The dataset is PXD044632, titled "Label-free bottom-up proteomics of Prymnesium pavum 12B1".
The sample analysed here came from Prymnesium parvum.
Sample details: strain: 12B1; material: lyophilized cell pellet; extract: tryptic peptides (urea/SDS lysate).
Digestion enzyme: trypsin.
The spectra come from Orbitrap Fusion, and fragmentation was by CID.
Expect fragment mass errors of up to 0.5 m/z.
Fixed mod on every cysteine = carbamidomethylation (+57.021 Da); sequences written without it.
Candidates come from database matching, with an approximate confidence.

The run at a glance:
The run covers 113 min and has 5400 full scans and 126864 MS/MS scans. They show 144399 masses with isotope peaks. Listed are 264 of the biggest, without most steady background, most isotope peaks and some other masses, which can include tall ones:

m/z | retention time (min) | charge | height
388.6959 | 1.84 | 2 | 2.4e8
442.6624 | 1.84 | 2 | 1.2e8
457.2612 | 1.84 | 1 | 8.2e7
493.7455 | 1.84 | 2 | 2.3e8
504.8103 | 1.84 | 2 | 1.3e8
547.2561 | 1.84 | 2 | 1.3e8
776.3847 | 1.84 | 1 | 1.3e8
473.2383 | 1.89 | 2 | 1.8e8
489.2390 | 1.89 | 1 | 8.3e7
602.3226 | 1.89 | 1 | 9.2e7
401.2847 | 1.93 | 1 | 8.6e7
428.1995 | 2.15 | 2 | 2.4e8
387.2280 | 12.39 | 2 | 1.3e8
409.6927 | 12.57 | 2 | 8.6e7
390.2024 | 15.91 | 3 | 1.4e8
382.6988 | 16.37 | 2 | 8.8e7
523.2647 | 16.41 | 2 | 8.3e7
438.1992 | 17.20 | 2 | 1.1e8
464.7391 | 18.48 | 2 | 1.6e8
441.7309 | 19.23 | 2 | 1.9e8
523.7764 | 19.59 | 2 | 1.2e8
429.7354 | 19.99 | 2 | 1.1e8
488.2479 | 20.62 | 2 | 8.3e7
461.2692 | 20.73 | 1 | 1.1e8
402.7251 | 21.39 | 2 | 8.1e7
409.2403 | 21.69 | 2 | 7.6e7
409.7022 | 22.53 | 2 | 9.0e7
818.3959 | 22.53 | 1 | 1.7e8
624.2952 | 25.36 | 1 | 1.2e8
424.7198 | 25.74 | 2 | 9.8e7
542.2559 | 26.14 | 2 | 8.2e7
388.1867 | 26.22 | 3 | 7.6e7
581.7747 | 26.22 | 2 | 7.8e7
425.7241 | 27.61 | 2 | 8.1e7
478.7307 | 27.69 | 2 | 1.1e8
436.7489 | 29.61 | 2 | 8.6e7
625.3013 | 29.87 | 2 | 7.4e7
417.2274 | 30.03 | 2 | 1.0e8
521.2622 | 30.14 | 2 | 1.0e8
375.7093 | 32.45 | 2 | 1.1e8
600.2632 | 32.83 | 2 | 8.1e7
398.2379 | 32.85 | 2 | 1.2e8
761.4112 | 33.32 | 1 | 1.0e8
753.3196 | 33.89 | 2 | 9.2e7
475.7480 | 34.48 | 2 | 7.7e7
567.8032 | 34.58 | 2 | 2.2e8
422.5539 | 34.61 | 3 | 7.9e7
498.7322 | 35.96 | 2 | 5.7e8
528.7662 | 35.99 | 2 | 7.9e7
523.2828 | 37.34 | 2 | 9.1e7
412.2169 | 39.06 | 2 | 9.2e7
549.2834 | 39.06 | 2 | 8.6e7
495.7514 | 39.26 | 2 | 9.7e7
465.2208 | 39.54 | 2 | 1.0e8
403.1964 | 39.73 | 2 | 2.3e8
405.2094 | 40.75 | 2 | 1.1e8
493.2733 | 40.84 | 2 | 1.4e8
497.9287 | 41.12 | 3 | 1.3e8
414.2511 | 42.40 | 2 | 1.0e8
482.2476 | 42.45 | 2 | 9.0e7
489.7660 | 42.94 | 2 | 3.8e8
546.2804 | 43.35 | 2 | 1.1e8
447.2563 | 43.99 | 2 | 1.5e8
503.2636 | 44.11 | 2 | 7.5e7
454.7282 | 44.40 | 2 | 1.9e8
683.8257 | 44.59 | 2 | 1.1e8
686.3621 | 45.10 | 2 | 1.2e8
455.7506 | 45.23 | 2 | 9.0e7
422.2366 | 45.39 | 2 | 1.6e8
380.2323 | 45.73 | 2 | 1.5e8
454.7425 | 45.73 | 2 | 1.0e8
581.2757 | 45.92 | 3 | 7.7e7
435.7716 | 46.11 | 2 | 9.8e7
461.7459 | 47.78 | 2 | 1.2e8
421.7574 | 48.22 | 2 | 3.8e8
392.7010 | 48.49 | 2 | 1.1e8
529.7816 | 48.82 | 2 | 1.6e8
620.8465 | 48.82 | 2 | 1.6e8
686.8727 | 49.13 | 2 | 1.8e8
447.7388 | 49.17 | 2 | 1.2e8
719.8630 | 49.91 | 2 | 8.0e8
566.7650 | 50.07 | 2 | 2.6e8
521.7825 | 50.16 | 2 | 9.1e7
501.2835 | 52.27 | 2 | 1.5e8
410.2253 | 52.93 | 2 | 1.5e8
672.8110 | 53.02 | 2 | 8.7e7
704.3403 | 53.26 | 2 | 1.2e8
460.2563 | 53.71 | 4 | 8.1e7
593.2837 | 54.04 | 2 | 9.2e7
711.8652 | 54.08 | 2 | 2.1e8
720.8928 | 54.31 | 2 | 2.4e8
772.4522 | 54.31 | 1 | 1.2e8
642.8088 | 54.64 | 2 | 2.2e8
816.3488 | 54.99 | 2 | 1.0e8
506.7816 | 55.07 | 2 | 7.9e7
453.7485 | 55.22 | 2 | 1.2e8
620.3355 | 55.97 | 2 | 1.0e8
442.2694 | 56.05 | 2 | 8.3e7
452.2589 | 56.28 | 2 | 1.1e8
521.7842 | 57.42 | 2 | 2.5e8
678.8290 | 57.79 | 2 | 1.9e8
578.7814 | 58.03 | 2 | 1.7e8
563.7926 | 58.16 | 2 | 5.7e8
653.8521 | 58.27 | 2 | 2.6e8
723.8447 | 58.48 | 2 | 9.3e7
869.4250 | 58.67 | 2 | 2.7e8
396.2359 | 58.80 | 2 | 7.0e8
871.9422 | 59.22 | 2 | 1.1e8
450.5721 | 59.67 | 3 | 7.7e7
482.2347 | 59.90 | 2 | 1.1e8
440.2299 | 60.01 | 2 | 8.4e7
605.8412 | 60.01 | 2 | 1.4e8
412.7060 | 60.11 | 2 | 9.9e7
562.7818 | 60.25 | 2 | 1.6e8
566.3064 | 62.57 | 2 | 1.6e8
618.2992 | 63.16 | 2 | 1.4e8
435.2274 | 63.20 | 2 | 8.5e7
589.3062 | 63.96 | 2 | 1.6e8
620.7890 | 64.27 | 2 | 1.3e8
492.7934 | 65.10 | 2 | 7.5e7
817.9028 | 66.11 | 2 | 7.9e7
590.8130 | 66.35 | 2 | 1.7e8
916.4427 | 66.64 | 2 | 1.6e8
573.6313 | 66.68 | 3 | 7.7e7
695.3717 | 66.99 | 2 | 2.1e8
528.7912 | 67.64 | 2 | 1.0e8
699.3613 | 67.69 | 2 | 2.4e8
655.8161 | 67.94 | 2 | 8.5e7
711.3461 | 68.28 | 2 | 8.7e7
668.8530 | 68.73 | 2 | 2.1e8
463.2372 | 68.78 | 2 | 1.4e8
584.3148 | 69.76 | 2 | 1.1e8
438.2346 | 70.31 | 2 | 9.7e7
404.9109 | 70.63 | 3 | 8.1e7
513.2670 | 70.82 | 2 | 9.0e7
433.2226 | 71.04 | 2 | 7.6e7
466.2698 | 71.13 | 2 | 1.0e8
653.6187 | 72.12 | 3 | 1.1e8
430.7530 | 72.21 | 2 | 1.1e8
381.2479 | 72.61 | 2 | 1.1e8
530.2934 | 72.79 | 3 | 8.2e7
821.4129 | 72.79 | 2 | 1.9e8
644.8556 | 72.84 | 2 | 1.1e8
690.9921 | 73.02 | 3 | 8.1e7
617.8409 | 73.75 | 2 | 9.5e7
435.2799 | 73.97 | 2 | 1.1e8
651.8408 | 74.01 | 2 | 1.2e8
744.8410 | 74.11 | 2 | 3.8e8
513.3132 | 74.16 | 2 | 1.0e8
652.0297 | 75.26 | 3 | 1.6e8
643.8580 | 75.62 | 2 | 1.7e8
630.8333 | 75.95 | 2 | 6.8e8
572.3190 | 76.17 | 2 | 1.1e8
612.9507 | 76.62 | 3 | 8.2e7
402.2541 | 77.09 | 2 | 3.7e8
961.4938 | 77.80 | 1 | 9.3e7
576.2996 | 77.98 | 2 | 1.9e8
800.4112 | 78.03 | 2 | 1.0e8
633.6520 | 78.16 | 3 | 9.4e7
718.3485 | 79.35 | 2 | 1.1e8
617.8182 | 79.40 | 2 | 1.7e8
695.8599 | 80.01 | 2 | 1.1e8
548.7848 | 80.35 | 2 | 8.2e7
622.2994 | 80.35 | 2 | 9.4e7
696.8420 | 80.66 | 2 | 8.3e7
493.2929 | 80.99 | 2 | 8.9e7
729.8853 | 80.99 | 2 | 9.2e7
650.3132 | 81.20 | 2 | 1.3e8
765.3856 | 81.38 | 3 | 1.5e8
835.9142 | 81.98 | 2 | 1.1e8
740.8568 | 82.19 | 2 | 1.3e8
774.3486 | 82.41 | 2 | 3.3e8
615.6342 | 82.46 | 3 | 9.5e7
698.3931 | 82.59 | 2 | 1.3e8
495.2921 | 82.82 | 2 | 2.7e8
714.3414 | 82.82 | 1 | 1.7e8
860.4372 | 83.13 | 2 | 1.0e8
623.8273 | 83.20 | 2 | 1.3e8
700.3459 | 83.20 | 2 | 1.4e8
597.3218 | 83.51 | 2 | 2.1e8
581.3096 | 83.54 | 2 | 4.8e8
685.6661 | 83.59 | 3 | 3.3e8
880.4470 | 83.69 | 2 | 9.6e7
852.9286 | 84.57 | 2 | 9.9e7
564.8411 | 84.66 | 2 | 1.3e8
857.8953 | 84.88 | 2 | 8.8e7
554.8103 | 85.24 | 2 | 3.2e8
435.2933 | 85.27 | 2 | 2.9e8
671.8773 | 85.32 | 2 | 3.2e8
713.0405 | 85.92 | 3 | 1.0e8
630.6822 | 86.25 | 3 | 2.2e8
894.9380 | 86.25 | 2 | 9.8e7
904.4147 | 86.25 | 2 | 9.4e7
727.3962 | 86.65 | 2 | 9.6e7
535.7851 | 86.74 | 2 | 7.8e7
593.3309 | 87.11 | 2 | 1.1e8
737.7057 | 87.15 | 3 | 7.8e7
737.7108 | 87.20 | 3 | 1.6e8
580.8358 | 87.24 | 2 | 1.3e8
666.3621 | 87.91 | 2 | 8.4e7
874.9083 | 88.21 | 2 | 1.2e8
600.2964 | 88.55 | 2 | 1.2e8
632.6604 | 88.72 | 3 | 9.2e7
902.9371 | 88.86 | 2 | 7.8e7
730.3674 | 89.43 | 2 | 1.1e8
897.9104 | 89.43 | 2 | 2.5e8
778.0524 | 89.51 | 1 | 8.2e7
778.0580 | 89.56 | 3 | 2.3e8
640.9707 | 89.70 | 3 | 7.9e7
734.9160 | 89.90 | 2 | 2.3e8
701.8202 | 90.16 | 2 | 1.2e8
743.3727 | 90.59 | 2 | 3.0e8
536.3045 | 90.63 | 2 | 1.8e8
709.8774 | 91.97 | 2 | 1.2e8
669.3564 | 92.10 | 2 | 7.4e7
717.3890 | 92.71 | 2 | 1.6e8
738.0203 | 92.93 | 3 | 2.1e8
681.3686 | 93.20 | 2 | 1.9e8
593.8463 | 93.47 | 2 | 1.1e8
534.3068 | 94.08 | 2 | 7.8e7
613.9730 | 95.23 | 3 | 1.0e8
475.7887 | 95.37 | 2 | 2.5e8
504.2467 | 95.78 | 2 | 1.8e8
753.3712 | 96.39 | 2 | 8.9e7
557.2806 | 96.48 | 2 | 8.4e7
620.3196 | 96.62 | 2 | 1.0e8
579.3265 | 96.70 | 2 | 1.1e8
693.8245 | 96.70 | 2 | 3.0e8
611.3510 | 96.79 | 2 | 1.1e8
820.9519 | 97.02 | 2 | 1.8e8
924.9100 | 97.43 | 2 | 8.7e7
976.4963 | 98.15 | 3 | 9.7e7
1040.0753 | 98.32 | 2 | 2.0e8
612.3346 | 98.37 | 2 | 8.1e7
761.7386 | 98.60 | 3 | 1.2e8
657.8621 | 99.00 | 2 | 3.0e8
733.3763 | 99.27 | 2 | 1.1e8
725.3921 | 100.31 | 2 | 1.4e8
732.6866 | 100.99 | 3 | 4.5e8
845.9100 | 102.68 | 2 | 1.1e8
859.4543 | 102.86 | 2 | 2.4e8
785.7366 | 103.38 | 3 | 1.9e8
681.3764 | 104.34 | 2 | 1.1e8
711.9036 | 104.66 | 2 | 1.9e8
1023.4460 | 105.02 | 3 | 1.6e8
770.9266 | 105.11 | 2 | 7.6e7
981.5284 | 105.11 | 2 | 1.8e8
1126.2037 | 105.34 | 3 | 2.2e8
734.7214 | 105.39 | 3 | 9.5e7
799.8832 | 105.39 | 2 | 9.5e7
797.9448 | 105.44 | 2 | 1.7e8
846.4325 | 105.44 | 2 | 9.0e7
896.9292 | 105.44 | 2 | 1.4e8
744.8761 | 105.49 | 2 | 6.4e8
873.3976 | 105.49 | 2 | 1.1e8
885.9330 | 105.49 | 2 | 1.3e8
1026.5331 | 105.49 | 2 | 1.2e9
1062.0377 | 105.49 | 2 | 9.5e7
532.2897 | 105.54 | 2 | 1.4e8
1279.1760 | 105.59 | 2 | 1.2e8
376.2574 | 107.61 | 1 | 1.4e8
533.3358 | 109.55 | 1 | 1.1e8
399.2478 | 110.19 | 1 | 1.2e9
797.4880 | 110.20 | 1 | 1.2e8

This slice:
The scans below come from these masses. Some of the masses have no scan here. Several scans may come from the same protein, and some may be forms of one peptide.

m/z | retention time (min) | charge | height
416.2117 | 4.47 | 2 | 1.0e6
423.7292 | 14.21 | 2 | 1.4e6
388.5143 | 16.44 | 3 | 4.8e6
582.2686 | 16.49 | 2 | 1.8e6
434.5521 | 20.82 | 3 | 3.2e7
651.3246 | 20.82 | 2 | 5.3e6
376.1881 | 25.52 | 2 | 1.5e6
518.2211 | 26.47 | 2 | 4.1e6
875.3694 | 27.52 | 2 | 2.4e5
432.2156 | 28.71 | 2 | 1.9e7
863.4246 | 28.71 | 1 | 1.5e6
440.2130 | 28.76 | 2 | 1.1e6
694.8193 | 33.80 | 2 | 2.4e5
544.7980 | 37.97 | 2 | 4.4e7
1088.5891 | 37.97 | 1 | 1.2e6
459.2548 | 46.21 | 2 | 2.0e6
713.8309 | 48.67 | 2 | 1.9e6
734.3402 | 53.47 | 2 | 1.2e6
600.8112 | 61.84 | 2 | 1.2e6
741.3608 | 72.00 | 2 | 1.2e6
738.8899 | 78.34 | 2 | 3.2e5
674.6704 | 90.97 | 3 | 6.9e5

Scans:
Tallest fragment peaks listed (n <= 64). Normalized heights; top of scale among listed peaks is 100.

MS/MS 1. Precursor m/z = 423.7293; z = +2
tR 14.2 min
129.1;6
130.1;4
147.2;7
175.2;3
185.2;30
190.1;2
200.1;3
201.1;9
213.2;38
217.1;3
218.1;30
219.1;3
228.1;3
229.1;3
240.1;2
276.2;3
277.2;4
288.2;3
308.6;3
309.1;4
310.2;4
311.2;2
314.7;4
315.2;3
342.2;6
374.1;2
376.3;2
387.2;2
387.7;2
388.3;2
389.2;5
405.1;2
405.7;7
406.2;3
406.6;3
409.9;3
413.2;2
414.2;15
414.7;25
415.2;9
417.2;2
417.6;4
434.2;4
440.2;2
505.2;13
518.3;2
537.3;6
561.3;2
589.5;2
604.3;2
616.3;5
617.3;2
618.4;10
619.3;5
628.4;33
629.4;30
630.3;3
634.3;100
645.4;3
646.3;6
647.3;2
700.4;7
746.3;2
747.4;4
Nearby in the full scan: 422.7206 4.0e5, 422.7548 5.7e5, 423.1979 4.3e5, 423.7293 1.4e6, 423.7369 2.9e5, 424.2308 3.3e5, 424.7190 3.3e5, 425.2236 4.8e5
Interpreted peaks: 147.2 [y1] | 218.1 [y2] | 434.2 [y4] | 505.2 [y5] | 634.3 [y6] | 747.4 [y7] | 213.2 [b2] | 342.2 [b3] | 413.2 [b4] | 700.4 [b7] | 129.1 [y1-H2O] | 201.1 [y2-NH3] | 315.2 [y3-H2O] | 616.3 [y6-H2O] | 185.2 [a2] | 414.7 [precursor-H2O^2]
Best candidate: VIEATDAK [high, 99%]
From: Methyl-accepting transducer domain-containing protein (AB1Y20_016192, A0AB34IEF2)

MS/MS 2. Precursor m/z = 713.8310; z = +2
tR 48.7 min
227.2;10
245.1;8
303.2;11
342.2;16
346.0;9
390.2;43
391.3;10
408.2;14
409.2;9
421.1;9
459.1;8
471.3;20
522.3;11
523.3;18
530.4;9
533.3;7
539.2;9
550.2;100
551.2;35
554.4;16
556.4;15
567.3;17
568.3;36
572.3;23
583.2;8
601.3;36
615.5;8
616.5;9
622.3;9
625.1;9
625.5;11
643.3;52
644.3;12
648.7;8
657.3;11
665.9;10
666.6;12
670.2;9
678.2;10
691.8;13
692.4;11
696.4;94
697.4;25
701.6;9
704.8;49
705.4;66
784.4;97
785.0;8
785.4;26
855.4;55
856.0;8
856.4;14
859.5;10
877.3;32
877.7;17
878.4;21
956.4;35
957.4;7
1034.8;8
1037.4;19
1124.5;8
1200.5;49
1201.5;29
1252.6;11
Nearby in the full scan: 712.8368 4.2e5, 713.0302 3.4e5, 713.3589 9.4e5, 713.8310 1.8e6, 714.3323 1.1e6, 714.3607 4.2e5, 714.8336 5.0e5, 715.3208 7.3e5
Interpreted peaks: 303.2 [y2] | 390.2 [y3] | 550.2 [y4] | 784.4 [y6] | 855.4 [y7] | 956.4 [y8] | 1200.5 [y10] | 657.3 [y11^2] | 227.2 [b2] | 342.2 [b3] | 471.3 [b4] | 572.3 [b5] | 643.3 [b6] | 877.3 [b8] | 1037.4 [b9] | 1124.5 [b10] | 1252.6 [b11] | 533.3 [y4-NH3] | 554.4 [b5-H2O] | 696.4 [b7-H2O] | 704.8 [precursor-H2O^2] | 391.3 [y3 iso1] | 551.2 [y4 iso1] | 644.3 [b6 iso1] | 697.4 [b7-H2O iso1] | 957.4 [y8 iso1] | 1201.5 [y10 iso1]
Best candidate: IIDETAAYCSQR [high, 99%]
From: Acyl-CoA dehydrogenase (AB1Y20_011597, A0AB34IK87)

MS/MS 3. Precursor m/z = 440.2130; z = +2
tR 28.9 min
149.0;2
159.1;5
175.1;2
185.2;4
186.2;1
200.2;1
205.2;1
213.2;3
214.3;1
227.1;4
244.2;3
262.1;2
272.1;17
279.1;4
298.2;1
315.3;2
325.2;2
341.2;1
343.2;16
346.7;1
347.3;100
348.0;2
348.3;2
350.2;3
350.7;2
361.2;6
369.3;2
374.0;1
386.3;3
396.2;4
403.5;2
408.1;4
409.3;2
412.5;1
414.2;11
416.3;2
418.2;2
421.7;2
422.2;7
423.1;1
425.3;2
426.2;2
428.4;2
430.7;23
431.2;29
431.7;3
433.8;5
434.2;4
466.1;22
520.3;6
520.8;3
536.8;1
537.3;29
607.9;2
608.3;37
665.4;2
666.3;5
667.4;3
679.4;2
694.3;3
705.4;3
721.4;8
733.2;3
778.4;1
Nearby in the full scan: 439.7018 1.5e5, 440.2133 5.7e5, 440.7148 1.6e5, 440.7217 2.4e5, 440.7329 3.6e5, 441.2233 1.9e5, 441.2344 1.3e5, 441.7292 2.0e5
Interpreted peaks: 262.1 [y2] | 466.1 [y4] | 537.3 [y5] | 608.3 [y6] | 721.4 [y7] | 361.2 [y7^2] | 159.1 [b2] | 272.1 [b3] | 343.2 [b4] | 414.2 [b5] | 733.2 [b8] | 396.2 [b5-H2O] | 386.3 [a5] | 705.4 [a8] | 431.2 [precursor-H2O^2]
Best candidate: TGLAAGM(+15.99)DK [high, 99%]
From: 60S ribosomal protein L36 (AB1Y20_011122, A0AB34ILQ6)

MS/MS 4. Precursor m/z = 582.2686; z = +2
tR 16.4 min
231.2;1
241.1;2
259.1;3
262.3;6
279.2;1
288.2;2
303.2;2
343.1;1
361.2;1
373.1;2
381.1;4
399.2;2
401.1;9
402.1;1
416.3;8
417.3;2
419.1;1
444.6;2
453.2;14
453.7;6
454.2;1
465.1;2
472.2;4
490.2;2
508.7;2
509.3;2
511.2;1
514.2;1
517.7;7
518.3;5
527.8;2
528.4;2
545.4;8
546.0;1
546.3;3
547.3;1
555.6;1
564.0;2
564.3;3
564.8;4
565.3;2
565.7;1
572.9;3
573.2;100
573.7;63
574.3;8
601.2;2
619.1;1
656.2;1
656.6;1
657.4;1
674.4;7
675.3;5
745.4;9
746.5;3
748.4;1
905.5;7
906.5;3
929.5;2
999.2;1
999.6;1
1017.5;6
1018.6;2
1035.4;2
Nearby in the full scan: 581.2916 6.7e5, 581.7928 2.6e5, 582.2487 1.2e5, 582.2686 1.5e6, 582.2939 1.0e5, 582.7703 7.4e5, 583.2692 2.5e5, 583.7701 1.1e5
Interpreted peaks: 303.2 [y2] | 416.3 [y3] | 545.4 [y4] | 674.4 [y5] | 745.4 [y6] | 905.5 [y7] | 453.2 [y7^2] | 517.7 [y8^2] | 259.1 [b2] | 528.4 [y4-NH3] | 241.1 [b2-H2O] | 401.1 [b3-H2O] | 472.2 [b4-H2O] | 601.2 [b5-H2O] | 573.2 [precursor-H2O^2] | 402.1 [b3-H2O iso1] | 417.3 [y3 iso1] | 746.5 [y6 iso1] | 906.5 [y7 iso1]
Best candidate: EECAEELRK [high, 99%]
From: 60S ribosomal protein L36 (AB1Y20_011122, A0AB34ILQ6)

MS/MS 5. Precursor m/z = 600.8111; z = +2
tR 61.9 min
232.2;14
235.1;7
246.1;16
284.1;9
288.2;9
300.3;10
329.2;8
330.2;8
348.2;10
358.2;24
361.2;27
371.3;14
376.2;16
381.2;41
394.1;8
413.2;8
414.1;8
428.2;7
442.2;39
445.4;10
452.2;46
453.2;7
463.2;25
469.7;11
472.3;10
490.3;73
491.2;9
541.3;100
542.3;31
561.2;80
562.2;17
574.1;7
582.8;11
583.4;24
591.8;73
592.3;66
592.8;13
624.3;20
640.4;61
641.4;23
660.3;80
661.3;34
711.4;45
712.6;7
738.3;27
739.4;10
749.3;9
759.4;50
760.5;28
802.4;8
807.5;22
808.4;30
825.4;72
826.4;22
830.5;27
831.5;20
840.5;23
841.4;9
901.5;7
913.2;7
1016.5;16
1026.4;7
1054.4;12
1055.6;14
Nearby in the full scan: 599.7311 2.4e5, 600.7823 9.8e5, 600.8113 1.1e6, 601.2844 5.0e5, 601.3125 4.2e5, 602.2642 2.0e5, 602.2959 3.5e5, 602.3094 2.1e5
Interpreted peaks: 246.1 [y2] | 361.2 [y3] | 490.3 [y4] | 561.2 [y5] | 660.3 [y6] | 759.4 [y7] | 830.5 [y8] | 901.5 [y9] | 1016.5 [y10] | 300.3 [b3] | 371.3 [b4] | 442.2 [b5] | 541.3 [b6] | 640.4 [b7] | 711.4 [b8] | 840.5 [b9] | 1026.4 [b11] | 472.3 [y4-H2O] | 414.1 [a5] | 591.8 [precursor-H2O^2] | 491.2 [y4 iso1] | 542.3 [b6 iso1] | 562.2 [y5 iso1] | 641.4 [b7 iso1] | 661.3 [y6 iso1] | 760.5 [y7 iso1] | 841.4 [b9 iso1]
Best candidate: ALDAAVVAEDAR [high, 99%]
From: Ubiquinol-cytochrome c chaperone domain-containing protein (AB1Y20_019684, A0AB34JV34)

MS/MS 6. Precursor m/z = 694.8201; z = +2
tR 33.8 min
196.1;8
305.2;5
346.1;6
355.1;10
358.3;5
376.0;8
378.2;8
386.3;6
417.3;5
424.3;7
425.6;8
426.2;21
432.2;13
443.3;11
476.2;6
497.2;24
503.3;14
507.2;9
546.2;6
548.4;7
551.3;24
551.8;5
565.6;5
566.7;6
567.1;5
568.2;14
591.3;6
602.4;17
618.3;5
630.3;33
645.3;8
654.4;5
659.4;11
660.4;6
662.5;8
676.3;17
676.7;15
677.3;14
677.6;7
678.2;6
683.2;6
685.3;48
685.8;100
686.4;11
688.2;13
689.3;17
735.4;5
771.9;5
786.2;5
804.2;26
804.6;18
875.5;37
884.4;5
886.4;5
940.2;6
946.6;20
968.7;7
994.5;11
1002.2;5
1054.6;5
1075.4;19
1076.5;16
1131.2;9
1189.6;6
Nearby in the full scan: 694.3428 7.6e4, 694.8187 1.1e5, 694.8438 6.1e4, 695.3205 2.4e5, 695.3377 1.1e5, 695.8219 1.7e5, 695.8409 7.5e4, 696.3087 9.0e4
Interpreted peaks: 432.2 [y4] | 503.3 [y5] | 618.3 [y6] | 689.3 [y7] | 804.2 [y8] | 875.5 [y9] | 946.6 [y10] | 443.3 [b5] | 886.4 [b10] | 355.1 [b4-NH3] | 426.2 [b5-NH3] | 497.2 [b6-NH3] | 568.2 [b7-NH3] | 683.2 [b8-NH3] | 940.2 [b11-NH3] | 685.8 [precursor-H2O^2]
Best candidate: QEGGAAADADASGIR [high, 99%]
From: RING-type domain-containing protein (AB1Y20_016525, A0AB34ICR5)

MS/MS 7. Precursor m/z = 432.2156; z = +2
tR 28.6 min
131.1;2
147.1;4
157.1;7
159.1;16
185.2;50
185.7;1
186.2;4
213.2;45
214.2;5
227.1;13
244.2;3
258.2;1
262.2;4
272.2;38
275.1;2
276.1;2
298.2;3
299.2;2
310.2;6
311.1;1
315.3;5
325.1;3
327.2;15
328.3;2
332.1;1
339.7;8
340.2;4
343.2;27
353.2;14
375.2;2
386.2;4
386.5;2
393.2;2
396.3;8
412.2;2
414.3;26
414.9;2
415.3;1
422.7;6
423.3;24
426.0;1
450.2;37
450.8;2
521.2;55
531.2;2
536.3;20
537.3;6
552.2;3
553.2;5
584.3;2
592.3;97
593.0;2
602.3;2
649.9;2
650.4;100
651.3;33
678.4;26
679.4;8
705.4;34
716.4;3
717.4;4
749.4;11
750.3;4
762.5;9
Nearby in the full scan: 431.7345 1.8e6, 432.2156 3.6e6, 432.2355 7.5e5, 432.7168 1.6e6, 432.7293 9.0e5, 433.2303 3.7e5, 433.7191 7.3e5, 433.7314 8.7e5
Compared with scan 3, this peptide measures about 15.99 Da lighter. Shared peaks include that scan's b2, b3, b4, b5 and y2. Moved by the same mass: scan 3's b8 to 717.4, y4 to 450.2, y5 to 521.2, y6 to 592.3, y7 to 705.4.
Interpreted peaks: 147.1 [y1] | 262.2 [y2] | 393.2 [y3] | 450.2 [y4] | 521.2 [y5] | 592.3 [y6] | 705.4 [y7] | 353.2 [y7^2] | 762.5 [y8] | 159.1 [b2] | 272.2 [b3] | 343.2 [b4] | 414.3 [b5] | 602.3 [b7] | 717.4 [b8] | 375.2 [y3-H2O] | 325.1 [b4-H2O] | 396.3 [b5-H2O] | 131.1 [a2] | 315.3 [a4] | 423.3 [precursor-H2O^2]
Best candidate: TGLAAGMDK [high, 99%]
From: 60S ribosomal protein L36 (AB1Y20_011122, A0AB34ILQ6)

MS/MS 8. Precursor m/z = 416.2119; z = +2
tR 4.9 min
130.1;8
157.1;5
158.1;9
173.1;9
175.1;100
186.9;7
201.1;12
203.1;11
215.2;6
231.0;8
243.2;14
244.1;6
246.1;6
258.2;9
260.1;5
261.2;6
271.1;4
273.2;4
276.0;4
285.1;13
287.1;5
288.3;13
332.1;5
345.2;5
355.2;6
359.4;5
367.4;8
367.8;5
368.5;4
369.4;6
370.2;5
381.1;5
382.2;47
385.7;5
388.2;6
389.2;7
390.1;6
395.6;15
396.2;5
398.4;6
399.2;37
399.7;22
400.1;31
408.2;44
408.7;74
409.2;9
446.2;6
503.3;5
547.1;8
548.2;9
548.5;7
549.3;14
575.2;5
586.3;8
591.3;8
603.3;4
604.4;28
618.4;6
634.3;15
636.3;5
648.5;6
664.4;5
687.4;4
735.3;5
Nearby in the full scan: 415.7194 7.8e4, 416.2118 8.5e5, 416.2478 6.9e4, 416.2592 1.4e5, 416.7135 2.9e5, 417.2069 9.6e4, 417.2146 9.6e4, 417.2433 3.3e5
Interpreted peaks: no assignments
Best candidate: unknown

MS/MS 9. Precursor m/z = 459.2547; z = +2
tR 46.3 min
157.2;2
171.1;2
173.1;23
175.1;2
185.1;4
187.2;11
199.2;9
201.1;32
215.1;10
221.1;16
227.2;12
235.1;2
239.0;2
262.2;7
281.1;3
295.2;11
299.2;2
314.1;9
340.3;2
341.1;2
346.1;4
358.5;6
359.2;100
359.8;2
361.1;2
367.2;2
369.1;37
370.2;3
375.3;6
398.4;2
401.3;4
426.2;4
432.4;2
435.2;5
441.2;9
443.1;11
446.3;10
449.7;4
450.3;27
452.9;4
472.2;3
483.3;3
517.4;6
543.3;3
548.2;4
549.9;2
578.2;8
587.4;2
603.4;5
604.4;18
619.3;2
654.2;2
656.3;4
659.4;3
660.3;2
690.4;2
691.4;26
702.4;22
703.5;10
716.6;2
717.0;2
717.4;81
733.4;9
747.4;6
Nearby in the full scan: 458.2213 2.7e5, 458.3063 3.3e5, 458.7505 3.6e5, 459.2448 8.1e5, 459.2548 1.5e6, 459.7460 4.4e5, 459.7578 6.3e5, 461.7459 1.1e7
Interpreted peaks: 175.1 [y1] | 262.2 [y2] | 375.3 [y3] | 446.3 [y4] | 517.4 [y5] | 604.4 [y6] | 717.4 [y7] | 359.2 [y7^2] | 201.1 [b2] | 314.1 [b3] | 401.3 [b4] | 472.2 [b5] | 543.3 [b6] | 656.3 [b7] | 173.1 [a2] | 450.3 [precursor-H2O^2]
Best candidate: AELSAALSR [high, 99%]
From: EF-hand domain-containing protein (AB1Y20_011141, A0AB34IL00)

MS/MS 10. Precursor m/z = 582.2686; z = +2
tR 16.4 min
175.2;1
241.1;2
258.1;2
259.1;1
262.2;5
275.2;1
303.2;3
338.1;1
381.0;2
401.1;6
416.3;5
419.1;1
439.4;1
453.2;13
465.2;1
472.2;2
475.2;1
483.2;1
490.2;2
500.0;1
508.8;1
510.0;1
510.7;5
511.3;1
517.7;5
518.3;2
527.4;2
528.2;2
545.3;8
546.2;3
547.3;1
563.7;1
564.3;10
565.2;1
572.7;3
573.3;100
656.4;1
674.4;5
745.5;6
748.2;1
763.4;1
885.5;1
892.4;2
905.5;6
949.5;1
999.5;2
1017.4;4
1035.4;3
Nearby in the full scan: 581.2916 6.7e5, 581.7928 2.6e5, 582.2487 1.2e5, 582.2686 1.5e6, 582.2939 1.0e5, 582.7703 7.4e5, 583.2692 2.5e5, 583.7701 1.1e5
Same precursor as scan 4 and at about the same time. Shared peaks include scan 4's y2, y3, y4, y5, y6, y7, y7^2 and y8^2.
Interpreted peaks: 303.2 [y2] | 416.3 [y3] | 545.3 [y4] | 674.4 [y5] | 745.5 [y6] | 905.5 [y7] | 453.2 [y7^2] | 517.7 [y8^2] | 1017.4 [b8] | 401.1 [b3-H2O] | 472.2 [b4-H2O] | 999.5 [b8-H2O] | 573.3 [precursor-H2O^2] | 546.2 [y4 iso1]
Best candidate: EECAEELRK [high, 99%]
From: 60S ribosomal protein L36 (AB1Y20_011122, A0AB34ILQ6)

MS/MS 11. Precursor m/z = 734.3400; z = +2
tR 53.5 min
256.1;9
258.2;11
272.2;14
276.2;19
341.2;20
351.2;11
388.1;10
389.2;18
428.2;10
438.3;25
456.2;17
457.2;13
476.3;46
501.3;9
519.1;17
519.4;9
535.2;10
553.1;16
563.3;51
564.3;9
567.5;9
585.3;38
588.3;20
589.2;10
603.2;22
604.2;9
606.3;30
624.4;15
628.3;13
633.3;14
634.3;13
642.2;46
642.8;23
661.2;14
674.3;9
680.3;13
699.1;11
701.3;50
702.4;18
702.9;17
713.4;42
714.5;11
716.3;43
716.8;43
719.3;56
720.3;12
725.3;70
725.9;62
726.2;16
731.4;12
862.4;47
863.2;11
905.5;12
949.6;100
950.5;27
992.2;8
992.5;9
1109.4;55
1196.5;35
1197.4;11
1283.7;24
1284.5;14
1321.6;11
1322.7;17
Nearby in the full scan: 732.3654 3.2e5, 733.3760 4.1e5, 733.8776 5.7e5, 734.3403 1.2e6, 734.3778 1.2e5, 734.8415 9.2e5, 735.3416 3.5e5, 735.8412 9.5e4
Interpreted peaks: 276.2 [y2] | 389.2 [y3] | 476.3 [y4] | 563.3 [y5] | 731.4 [y7] | 862.4 [y8] | 949.6 [y9] | 1109.4 [y10] | 1196.5 [y11] | 1283.7 [y12] | 642.2 [y12^2] | 699.1 [y13^2] | 272.2 [b3] | 519.1 [b5] | 606.3 [b6] | 905.5 [b9] | 992.5 [b10] | 1321.6 [b13] | 258.2 [y2-H2O] | 341.2 [b4-H2O] | 501.3 [b5-H2O] | 588.3 [b6-H2O] | 719.3 [b7-H2O] | 725.3 [precursor-H2O^2] | 564.3 [y5 iso1] | 589.2 [b6-H2O iso1] | 720.3 [b7-H2O iso1] | 950.5 [y9 iso1] | 1197.4 [y11 iso1]
Best candidate: ALSSCSMPASSIEK [high, 99%]
From: EF-hand domain-containing protein (AB1Y20_011141, A0AB34IL00)

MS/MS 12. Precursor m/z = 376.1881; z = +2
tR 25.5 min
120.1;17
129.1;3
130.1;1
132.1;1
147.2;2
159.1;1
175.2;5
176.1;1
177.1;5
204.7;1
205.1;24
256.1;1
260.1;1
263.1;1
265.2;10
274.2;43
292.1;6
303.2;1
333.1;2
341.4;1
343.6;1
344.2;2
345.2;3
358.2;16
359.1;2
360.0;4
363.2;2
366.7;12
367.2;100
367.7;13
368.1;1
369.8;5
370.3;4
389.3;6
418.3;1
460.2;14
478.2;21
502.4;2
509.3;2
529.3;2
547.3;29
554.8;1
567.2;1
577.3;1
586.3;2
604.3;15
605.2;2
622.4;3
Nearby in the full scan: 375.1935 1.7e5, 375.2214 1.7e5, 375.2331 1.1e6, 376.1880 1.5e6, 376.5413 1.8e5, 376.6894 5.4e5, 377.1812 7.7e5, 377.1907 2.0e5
Interpreted peaks: 175.2 [y1] | 274.2 [y2] | 389.3 [y3] | 460.2 [y4] | 547.3 [y5] | 604.3 [y6] | 205.1 [b2] | 292.1 [b3] | 478.2 [b5] | 265.2 [y5-H2O^2] | 586.3 [y6-H2O] | 345.2 [b4-H2O] | 177.1 [a2] | 367.2 [precursor-H2O^2] | 605.2 [y6 iso1]
Best candidate: FGSADVR [high, 99%]
From: Acyl-CoA dehydrogenase (AB1Y20_011597, A0AB34IK87)

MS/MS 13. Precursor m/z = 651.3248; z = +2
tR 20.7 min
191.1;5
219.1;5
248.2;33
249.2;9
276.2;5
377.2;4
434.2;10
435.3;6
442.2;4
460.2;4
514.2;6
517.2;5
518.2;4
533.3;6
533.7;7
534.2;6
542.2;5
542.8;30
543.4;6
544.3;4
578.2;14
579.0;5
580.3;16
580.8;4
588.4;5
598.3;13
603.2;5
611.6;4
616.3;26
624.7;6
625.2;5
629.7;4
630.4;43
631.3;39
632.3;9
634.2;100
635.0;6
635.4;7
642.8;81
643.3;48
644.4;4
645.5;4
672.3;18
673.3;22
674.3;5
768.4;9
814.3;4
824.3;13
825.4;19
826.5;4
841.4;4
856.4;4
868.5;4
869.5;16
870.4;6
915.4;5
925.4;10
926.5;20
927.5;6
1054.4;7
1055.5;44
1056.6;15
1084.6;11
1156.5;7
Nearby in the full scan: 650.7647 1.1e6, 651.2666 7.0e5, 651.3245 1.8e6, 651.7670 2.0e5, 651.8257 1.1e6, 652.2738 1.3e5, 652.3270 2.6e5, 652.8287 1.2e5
Interpreted peaks: 434.2 [y4] | 533.3 [y5] | 630.4 [y6] | 824.3 [y8] | 542.2 [y11^2] | 219.1 [b2] | 276.2 [b3] | 672.3 [b7] | 868.5 [b9] | 1054.4 [b11] | 460.2 [b5-H2O] | 517.2 [b6-H2O] | 191.1 [a2] | 248.2 [y2 or a3] | 578.2 [y12^2 or b12^2] | 925.4 [b10 or y9]
Best candidate: FAGTTGHPVGETK [high, 99%]
From: 60S ribosomal protein L36 (AB1Y20_011122, A0AB34ILQ6)

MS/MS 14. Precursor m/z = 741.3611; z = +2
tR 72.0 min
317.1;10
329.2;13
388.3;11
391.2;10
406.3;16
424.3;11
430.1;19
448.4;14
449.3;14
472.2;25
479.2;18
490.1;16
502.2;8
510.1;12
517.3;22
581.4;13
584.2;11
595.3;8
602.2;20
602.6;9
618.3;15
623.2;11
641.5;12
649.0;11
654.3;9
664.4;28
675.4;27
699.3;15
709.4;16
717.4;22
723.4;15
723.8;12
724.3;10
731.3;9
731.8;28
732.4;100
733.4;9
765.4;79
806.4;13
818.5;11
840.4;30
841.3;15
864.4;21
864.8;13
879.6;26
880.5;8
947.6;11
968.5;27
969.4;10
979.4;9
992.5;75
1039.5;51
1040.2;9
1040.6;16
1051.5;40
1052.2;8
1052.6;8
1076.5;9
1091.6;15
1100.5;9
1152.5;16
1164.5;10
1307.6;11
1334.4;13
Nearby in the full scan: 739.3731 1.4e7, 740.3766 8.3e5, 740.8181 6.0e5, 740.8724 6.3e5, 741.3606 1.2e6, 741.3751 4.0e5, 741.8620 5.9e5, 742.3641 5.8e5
Interpreted peaks: 388.3 [y3] | 517.3 [y4] | 664.4 [y5] | 765.4 [y6] | 864.4 [y7] | 992.5 [y8] | 1091.6 [y9] | 391.2 [b4] | 490.1 [b5] | 618.3 [b6] | 717.4 [b7] | 818.5 [b8] | 472.2 [b5-H2O] | 699.3 [b7-H2O] | 1076.5 [b10-H2O] | 1307.6 [b12 or y11] | 732.4 [precursor-H2O^2]
Best candidate: SSDTVQVTFENVR [high, 99%]
From: Acyl-CoA dehydrogenase (AB1Y20_011597, A0AB34IK87)

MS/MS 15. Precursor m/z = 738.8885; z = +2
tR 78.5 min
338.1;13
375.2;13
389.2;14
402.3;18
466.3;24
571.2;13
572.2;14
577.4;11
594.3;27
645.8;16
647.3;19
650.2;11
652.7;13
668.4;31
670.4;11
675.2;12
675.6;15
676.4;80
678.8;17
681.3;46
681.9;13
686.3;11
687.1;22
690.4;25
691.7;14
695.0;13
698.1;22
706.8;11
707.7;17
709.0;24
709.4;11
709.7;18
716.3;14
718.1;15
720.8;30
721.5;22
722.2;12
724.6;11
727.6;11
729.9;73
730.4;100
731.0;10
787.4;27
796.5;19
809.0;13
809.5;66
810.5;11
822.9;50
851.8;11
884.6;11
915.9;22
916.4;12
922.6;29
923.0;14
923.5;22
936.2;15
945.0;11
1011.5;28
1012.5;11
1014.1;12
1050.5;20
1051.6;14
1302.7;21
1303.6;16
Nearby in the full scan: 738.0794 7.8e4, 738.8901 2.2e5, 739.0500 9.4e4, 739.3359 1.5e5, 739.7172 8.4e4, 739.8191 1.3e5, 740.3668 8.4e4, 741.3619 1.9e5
Interpreted peaks: 338.1 [y2] | 466.3 [y3] | 594.3 [y4] | 681.3 [y5] | 809.5 [y6] | 922.6 [y7] | 1050.5 [y8] | 668.4 [b6] | 796.5 [b7] | 1011.5 [b9] | 1302.7 [b11] | 730.4 [precursor-H2O^2] | 810.5 [y6 iso1] | 1012.5 [b9 iso1] | 1051.6 [y8 iso1] | 1303.6 [b11 iso1]
Best candidate: ALLEQLQSQQYR [high, 99%]
From: Protein kinase domain-containing protein (AB1Y20_008096, A0AB34ITE2)

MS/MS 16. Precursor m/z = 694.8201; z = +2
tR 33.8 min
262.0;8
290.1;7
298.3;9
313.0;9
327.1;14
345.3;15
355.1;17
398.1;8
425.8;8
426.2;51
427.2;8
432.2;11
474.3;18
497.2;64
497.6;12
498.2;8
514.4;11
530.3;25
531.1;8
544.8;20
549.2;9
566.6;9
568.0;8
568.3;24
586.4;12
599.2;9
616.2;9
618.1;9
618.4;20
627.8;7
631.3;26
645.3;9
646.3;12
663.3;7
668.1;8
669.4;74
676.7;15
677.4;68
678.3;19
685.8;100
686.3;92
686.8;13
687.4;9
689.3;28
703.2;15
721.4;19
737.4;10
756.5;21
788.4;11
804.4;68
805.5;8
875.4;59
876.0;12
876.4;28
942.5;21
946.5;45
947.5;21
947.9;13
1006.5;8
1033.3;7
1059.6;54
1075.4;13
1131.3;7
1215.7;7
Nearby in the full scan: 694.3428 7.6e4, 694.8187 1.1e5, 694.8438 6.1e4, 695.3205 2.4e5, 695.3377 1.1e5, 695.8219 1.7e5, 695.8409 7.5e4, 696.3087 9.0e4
Same precursor as scan 6 and at about the same time. Recurring here: scan 6's y4, y6, y7, y8, y9 and y10.
Interpreted peaks: 345.3 [y3] | 432.2 [y4] | 618.4 [y6] | 689.3 [y7] | 804.4 [y8] | 875.4 [y9] | 946.5 [y10] | 514.4 [b6] | 355.1 [b4-NH3] | 426.2 [b5-NH3] | 497.2 [b6-NH3] | 568.3 [b7-NH3] | 685.8 [precursor-H2O^2] | 427.2 [b5-NH3 iso1] | 805.5 [y8 iso1] | 947.5 [y10 iso1]
Best candidate: QEGGAAADADASGIR [high, 99%]
From: RING-type domain-containing protein (AB1Y20_016525, A0AB34ICR5)

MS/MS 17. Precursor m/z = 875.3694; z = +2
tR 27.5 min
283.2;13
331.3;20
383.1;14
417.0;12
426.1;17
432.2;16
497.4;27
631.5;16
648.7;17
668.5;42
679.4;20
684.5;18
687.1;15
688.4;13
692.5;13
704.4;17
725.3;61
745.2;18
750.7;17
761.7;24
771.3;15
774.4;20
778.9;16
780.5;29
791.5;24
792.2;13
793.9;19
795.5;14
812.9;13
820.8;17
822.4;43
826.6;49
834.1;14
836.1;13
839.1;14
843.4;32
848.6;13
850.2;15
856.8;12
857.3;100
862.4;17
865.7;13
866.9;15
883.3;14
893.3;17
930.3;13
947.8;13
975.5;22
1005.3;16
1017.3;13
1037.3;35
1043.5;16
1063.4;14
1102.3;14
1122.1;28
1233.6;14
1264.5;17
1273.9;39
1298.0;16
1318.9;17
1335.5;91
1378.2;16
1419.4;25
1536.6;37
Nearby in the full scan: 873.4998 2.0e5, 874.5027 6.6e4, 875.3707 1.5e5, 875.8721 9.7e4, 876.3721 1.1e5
Interpreted peaks: 331.3 [y3] | 432.2 [y4] | 822.4 [y8] | 893.3 [y9] | 1335.5 [y13] | 668.5 [y13^2] | 1536.6 [y15] | 857.3 [b8] | 1102.3 [b11] | 1419.4 [b14] | 283.2 [b3-H2O] | 839.1 [b8-H2O] | 725.3 [y14^2 or b7-NH3]
Best candidate: NVSNPDDDASSDTTPSK [high, 99%]
From: CNNM transmembrane domain-containing protein (AB1Y20_002068, A0AB34J830)

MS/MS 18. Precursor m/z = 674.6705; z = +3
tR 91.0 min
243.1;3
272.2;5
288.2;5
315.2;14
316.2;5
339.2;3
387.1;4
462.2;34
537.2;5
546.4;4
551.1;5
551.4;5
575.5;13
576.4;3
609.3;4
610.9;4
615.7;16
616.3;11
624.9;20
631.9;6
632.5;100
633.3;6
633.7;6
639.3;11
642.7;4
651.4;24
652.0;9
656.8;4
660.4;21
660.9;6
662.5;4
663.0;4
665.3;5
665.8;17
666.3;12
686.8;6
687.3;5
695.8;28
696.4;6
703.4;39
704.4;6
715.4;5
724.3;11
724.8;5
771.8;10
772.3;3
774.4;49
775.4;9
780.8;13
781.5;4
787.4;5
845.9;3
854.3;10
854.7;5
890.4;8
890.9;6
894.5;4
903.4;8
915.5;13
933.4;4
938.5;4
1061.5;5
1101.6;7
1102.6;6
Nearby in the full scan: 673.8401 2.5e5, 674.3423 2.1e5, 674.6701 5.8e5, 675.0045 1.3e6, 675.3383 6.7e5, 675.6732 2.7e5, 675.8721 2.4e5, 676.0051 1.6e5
Interpreted peaks: 315.2 [y3] | 462.2 [y4] | 575.5 [y5] | 632.5 [y6] | 703.4 [y7] | 774.4 [y8] | 903.4 [y9] | 609.3 [y11^2] | 890.4 [y16^2] | 243.1 [b2] | 933.4 [b8] | 624.9 [b10^2] | 660.4 [b11^2] | 695.8 [b12^2] | 724.3 [b13^2] | 780.8 [b14^2] | 854.3 [b15^2] | 339.2 [b3-H2O] | 787.4 [b7-H2O] | 915.5 [b8-H2O] | 615.7 [b10-H2O^2] | 651.4 [b11-H2O^2] | 771.8 [b14-H2O^2] | 576.4 [y5 iso1] | 633.3 [y6 iso1] | 704.4 [y7 iso1] | 775.4 [y8 iso1]
Best candidate: EINPHVDQWEAAGIFPAK [high, 99%]
From: Acyl-CoA dehydrogenase (AB1Y20_011597, A0AB34IK87)

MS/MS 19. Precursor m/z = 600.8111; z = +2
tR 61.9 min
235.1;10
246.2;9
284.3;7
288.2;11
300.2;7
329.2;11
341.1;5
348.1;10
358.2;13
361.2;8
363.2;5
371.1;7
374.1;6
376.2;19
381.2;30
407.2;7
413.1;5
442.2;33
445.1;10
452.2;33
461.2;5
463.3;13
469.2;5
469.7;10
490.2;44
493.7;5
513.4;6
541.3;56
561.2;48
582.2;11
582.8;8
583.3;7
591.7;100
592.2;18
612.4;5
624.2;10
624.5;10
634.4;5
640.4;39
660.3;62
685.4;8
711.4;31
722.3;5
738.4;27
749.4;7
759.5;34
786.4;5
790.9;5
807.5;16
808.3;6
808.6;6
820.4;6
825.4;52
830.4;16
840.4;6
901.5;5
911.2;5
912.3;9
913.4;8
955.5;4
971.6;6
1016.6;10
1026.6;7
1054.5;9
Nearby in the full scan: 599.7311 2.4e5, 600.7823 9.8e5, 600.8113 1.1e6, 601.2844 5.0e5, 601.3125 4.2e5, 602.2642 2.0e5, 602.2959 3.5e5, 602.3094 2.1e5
Same precursor as scan 5 and at about the same time. The peaks in common include scan 5's y3, y4, y5, y6, y7, y8, y9 and y10.
Interpreted peaks: 246.2 [y2] | 361.2 [y3] | 490.2 [y4] | 561.2 [y5] | 660.3 [y6] | 759.5 [y7] | 830.4 [y8] | 901.5 [y9] | 1016.6 [y10] | 300.2 [b3] | 371.1 [b4] | 442.2 [b5] | 541.3 [b6] | 640.4 [b7] | 711.4 [b8] | 840.4 [b9] | 955.5 [b10] | 1026.6 [b11] | 513.4 [a6] | 612.4 [a7] | 591.7 [precursor-H2O^2]
Best candidate: ALDAAVVAEDAR [high, 99%]
From: Ubiquinol-cytochrome c chaperone domain-containing protein (AB1Y20_019684, A0AB34JV34)

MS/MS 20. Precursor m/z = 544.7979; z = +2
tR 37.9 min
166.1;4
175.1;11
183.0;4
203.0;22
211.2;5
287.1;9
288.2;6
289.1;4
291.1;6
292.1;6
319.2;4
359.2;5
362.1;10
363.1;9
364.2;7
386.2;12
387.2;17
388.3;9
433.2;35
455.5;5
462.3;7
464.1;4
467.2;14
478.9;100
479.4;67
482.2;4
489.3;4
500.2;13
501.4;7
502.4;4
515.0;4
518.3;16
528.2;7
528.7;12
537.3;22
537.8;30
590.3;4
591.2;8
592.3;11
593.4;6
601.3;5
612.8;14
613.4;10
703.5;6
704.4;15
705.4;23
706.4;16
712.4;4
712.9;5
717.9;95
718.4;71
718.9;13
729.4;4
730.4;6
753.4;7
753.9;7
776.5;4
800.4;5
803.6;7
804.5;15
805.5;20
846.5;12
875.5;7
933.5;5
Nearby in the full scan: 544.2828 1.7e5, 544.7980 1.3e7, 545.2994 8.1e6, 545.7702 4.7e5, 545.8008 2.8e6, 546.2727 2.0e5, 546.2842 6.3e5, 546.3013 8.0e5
Interpreted peaks: 359.2 [y3] | 203.0 [b2] | 518.3 [b5] | 730.4 [b7] | 387.2 [b4-H2O] | 500.2 [b5-H2O] | 613.4 [b6-H2O] | 712.4 [b7-H2O] | 175.1 [y1 or a2]
Best candidate: SDSDLLVALR [fairly high, 85%]
From: Rubisco LSMT substrate-binding domain-containing protein (AB1Y20_018476, A0AB34JSE5)

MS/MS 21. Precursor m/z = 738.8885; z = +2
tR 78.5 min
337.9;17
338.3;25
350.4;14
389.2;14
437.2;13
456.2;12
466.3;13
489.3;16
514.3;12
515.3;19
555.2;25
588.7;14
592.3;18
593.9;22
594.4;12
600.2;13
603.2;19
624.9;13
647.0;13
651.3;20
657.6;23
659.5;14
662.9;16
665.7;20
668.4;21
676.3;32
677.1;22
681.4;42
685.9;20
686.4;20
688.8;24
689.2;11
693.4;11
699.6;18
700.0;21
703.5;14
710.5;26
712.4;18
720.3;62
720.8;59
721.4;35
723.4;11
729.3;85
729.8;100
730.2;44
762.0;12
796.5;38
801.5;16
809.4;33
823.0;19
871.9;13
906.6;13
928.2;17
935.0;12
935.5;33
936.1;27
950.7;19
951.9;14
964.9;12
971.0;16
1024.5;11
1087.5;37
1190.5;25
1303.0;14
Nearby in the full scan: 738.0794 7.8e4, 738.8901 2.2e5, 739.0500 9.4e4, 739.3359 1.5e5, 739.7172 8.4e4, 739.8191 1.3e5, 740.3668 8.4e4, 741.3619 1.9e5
The same precursor as scan 15 and at about the same time. The peaks in common include that scan's b6, b7, y2, y3, y4, y5 and y6.
Interpreted peaks: 338.3 [y2] | 466.3 [y3] | 594.4 [y4] | 681.4 [y5] | 809.4 [y6] | 647.0 [y10^2] | 703.5 [y11^2] | 555.2 [b5] | 668.4 [b6] | 796.5 [b7] | 651.3 [b6-NH3] | 729.8 [precursor-H2O^2]
Best candidate: ALLEQLQSQQYR [high, 99%]
From: Protein kinase domain-containing protein (AB1Y20_008096, A0AB34ITE2)

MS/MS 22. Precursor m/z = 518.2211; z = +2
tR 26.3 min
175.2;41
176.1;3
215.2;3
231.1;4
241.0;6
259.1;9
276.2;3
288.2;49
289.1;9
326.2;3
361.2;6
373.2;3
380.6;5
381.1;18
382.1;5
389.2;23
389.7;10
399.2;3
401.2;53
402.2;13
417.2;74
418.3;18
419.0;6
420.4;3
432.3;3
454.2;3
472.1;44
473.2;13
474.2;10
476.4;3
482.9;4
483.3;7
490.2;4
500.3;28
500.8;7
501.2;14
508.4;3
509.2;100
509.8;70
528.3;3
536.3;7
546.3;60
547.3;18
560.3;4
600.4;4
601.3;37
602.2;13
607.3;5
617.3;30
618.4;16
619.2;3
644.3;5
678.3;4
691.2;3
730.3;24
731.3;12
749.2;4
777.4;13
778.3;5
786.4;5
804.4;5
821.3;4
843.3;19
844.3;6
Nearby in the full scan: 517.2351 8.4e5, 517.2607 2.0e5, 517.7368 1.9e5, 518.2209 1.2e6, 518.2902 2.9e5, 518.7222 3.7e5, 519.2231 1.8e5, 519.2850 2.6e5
Relative to scan 4, the neutral mass is about 128.10 Da lighter. Shared peaks include that scan's b2. Shifted by that mass: that scan's y2 to 175.2 (y1 here), y3 to 288.2 (y2 here), y4 to 417.2 (y3 here), y5 to 546.3 (y4 here), y6 to 617.3 (y5 here).
Interpreted peaks: 175.2 [y1] | 288.2 [y2] | 417.2 [y3] | 546.3 [y4] | 617.3 [y5] | 777.4 [y6] | 389.2 [y6^2] | 259.1 [b2] | 490.2 [b4] | 619.2 [b5] | 399.2 [y3-H2O] | 528.3 [y4-H2O] | 600.4 [y5-NH3] | 241.0 [b2-H2O] | 401.2 [b3-H2O] | 472.1 [b4-H2O] | 601.3 [b5-H2O] | 730.3 [b6-H2O] | 843.3 [b7-H2O] | 231.1 [a2] | 509.2 [precursor-H2O^2] | 402.2 [b3-H2O iso1] | 418.3 [y3 iso1] | 473.2 [b4-H2O iso1] | 547.3 [y4 iso1] | 602.2 [b5-H2O iso1] | 618.4 [y5 iso1] | 731.3 [b6-H2O iso1] | 778.3 [y6 iso1] | 844.3 [b7-H2O iso1]
Best candidate: EECAEELR [high, 99%]
From: 60S ribosomal protein L36 (AB1Y20_011122, A0AB34ILQ6)

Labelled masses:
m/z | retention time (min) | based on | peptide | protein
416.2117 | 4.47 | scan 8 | not assigned | -
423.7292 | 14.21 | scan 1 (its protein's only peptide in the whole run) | VIEATDAK | Methyl-accepting transducer domain-containing protein (A0AB34IEF2) (rests on one peptide)
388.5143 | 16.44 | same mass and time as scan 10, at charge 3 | EECAEELRK | 60S ribosomal protein L36 (A0AB34ILQ6)
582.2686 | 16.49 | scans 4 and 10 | EECAEELRK | 60S ribosomal protein L36 (A0AB34ILQ6)
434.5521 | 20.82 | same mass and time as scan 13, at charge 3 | FAGTTGHPVGETK | 60S ribosomal protein L36 (A0AB34ILQ6)
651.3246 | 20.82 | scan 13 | FAGTTGHPVGETK | 60S ribosomal protein L36 (A0AB34ILQ6)
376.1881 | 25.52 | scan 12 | FGSADVR | Acyl-CoA dehydrogenase (A0AB34IK87)
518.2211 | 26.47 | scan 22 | EECAEELR | 60S ribosomal protein L36 (A0AB34ILQ6)
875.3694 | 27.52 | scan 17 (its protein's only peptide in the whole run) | NVSNPDDDASSDTTPSK | CNNM transmembrane domain-containing protein (A0AB34J830) (rests on one peptide)
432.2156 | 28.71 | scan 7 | TGLAAGMDK | 60S ribosomal protein L36 (A0AB34ILQ6)
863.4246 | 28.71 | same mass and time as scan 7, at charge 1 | TGLAAGMDK | 60S ribosomal protein L36 (A0AB34ILQ6)
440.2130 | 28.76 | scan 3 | TGLAAGM(+15.99)DK | 60S ribosomal protein L36 (A0AB34ILQ6)
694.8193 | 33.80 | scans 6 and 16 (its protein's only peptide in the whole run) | QEGGAAADADASGIR | RING-type domain-containing protein (A0AB34ICR5) (rests on one peptide)
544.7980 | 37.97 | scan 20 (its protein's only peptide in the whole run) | SDSDLLVALR | Rubisco LSMT substrate-binding domain-containing protein (A0AB34JSE5) (rests on one peptide)
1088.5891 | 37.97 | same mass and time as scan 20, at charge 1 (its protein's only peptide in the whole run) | SDSDLLVALR | Rubisco LSMT substrate-binding domain-containing protein (A0AB34JSE5) (rests on one peptide)
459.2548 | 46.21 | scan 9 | AELSAALSR | EF-hand domain-containing protein (A0AB34IL00)
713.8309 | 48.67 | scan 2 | IIDETAAYCSQR | Acyl-CoA dehydrogenase (A0AB34IK87)
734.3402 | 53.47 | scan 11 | ALSSCSMPASSIEK | EF-hand domain-containing protein (A0AB34IL00)
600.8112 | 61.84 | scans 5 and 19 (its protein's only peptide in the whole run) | ALDAAVVAEDAR | Ubiquinol-cytochrome c chaperone domain-containing protein (A0AB34JV34) (rests on one peptide)
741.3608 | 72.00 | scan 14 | SSDTVQVTFENVR | Acyl-CoA dehydrogenase (A0AB34IK87)
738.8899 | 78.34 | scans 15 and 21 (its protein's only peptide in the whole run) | ALLEQLQSQQYR | Protein kinase domain-containing protein (A0AB34ITE2) (rests on one peptide)
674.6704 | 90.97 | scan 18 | EINPHVDQWEAAGIFPAK | Acyl-CoA dehydrogenase (A0AB34IK87)

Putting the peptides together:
- Scans 2, 12, 14 and 18: 4 peptides of Acyl-CoA dehydrogenase (AB1Y20_011597, A0AB34IK87). These scans cover residues 82-99, 162-168, 271-283 and 322-333 of its 452 residues.
- Scans 3, 4, 7, 10, 13 and 22: 4 peptides of 60S ribosomal protein L36 (AB1Y20_011122, A0AB34ILQ6). These scans cover residues 7-28 and 125-133 of its 137 residues.
- Scans 9 and 11: 2 peptides of EF-hand domain-containing protein (AB1Y20_011141, A0AB34IL00). These scans cover residues 217-230 and 294-302 of its 369 residues.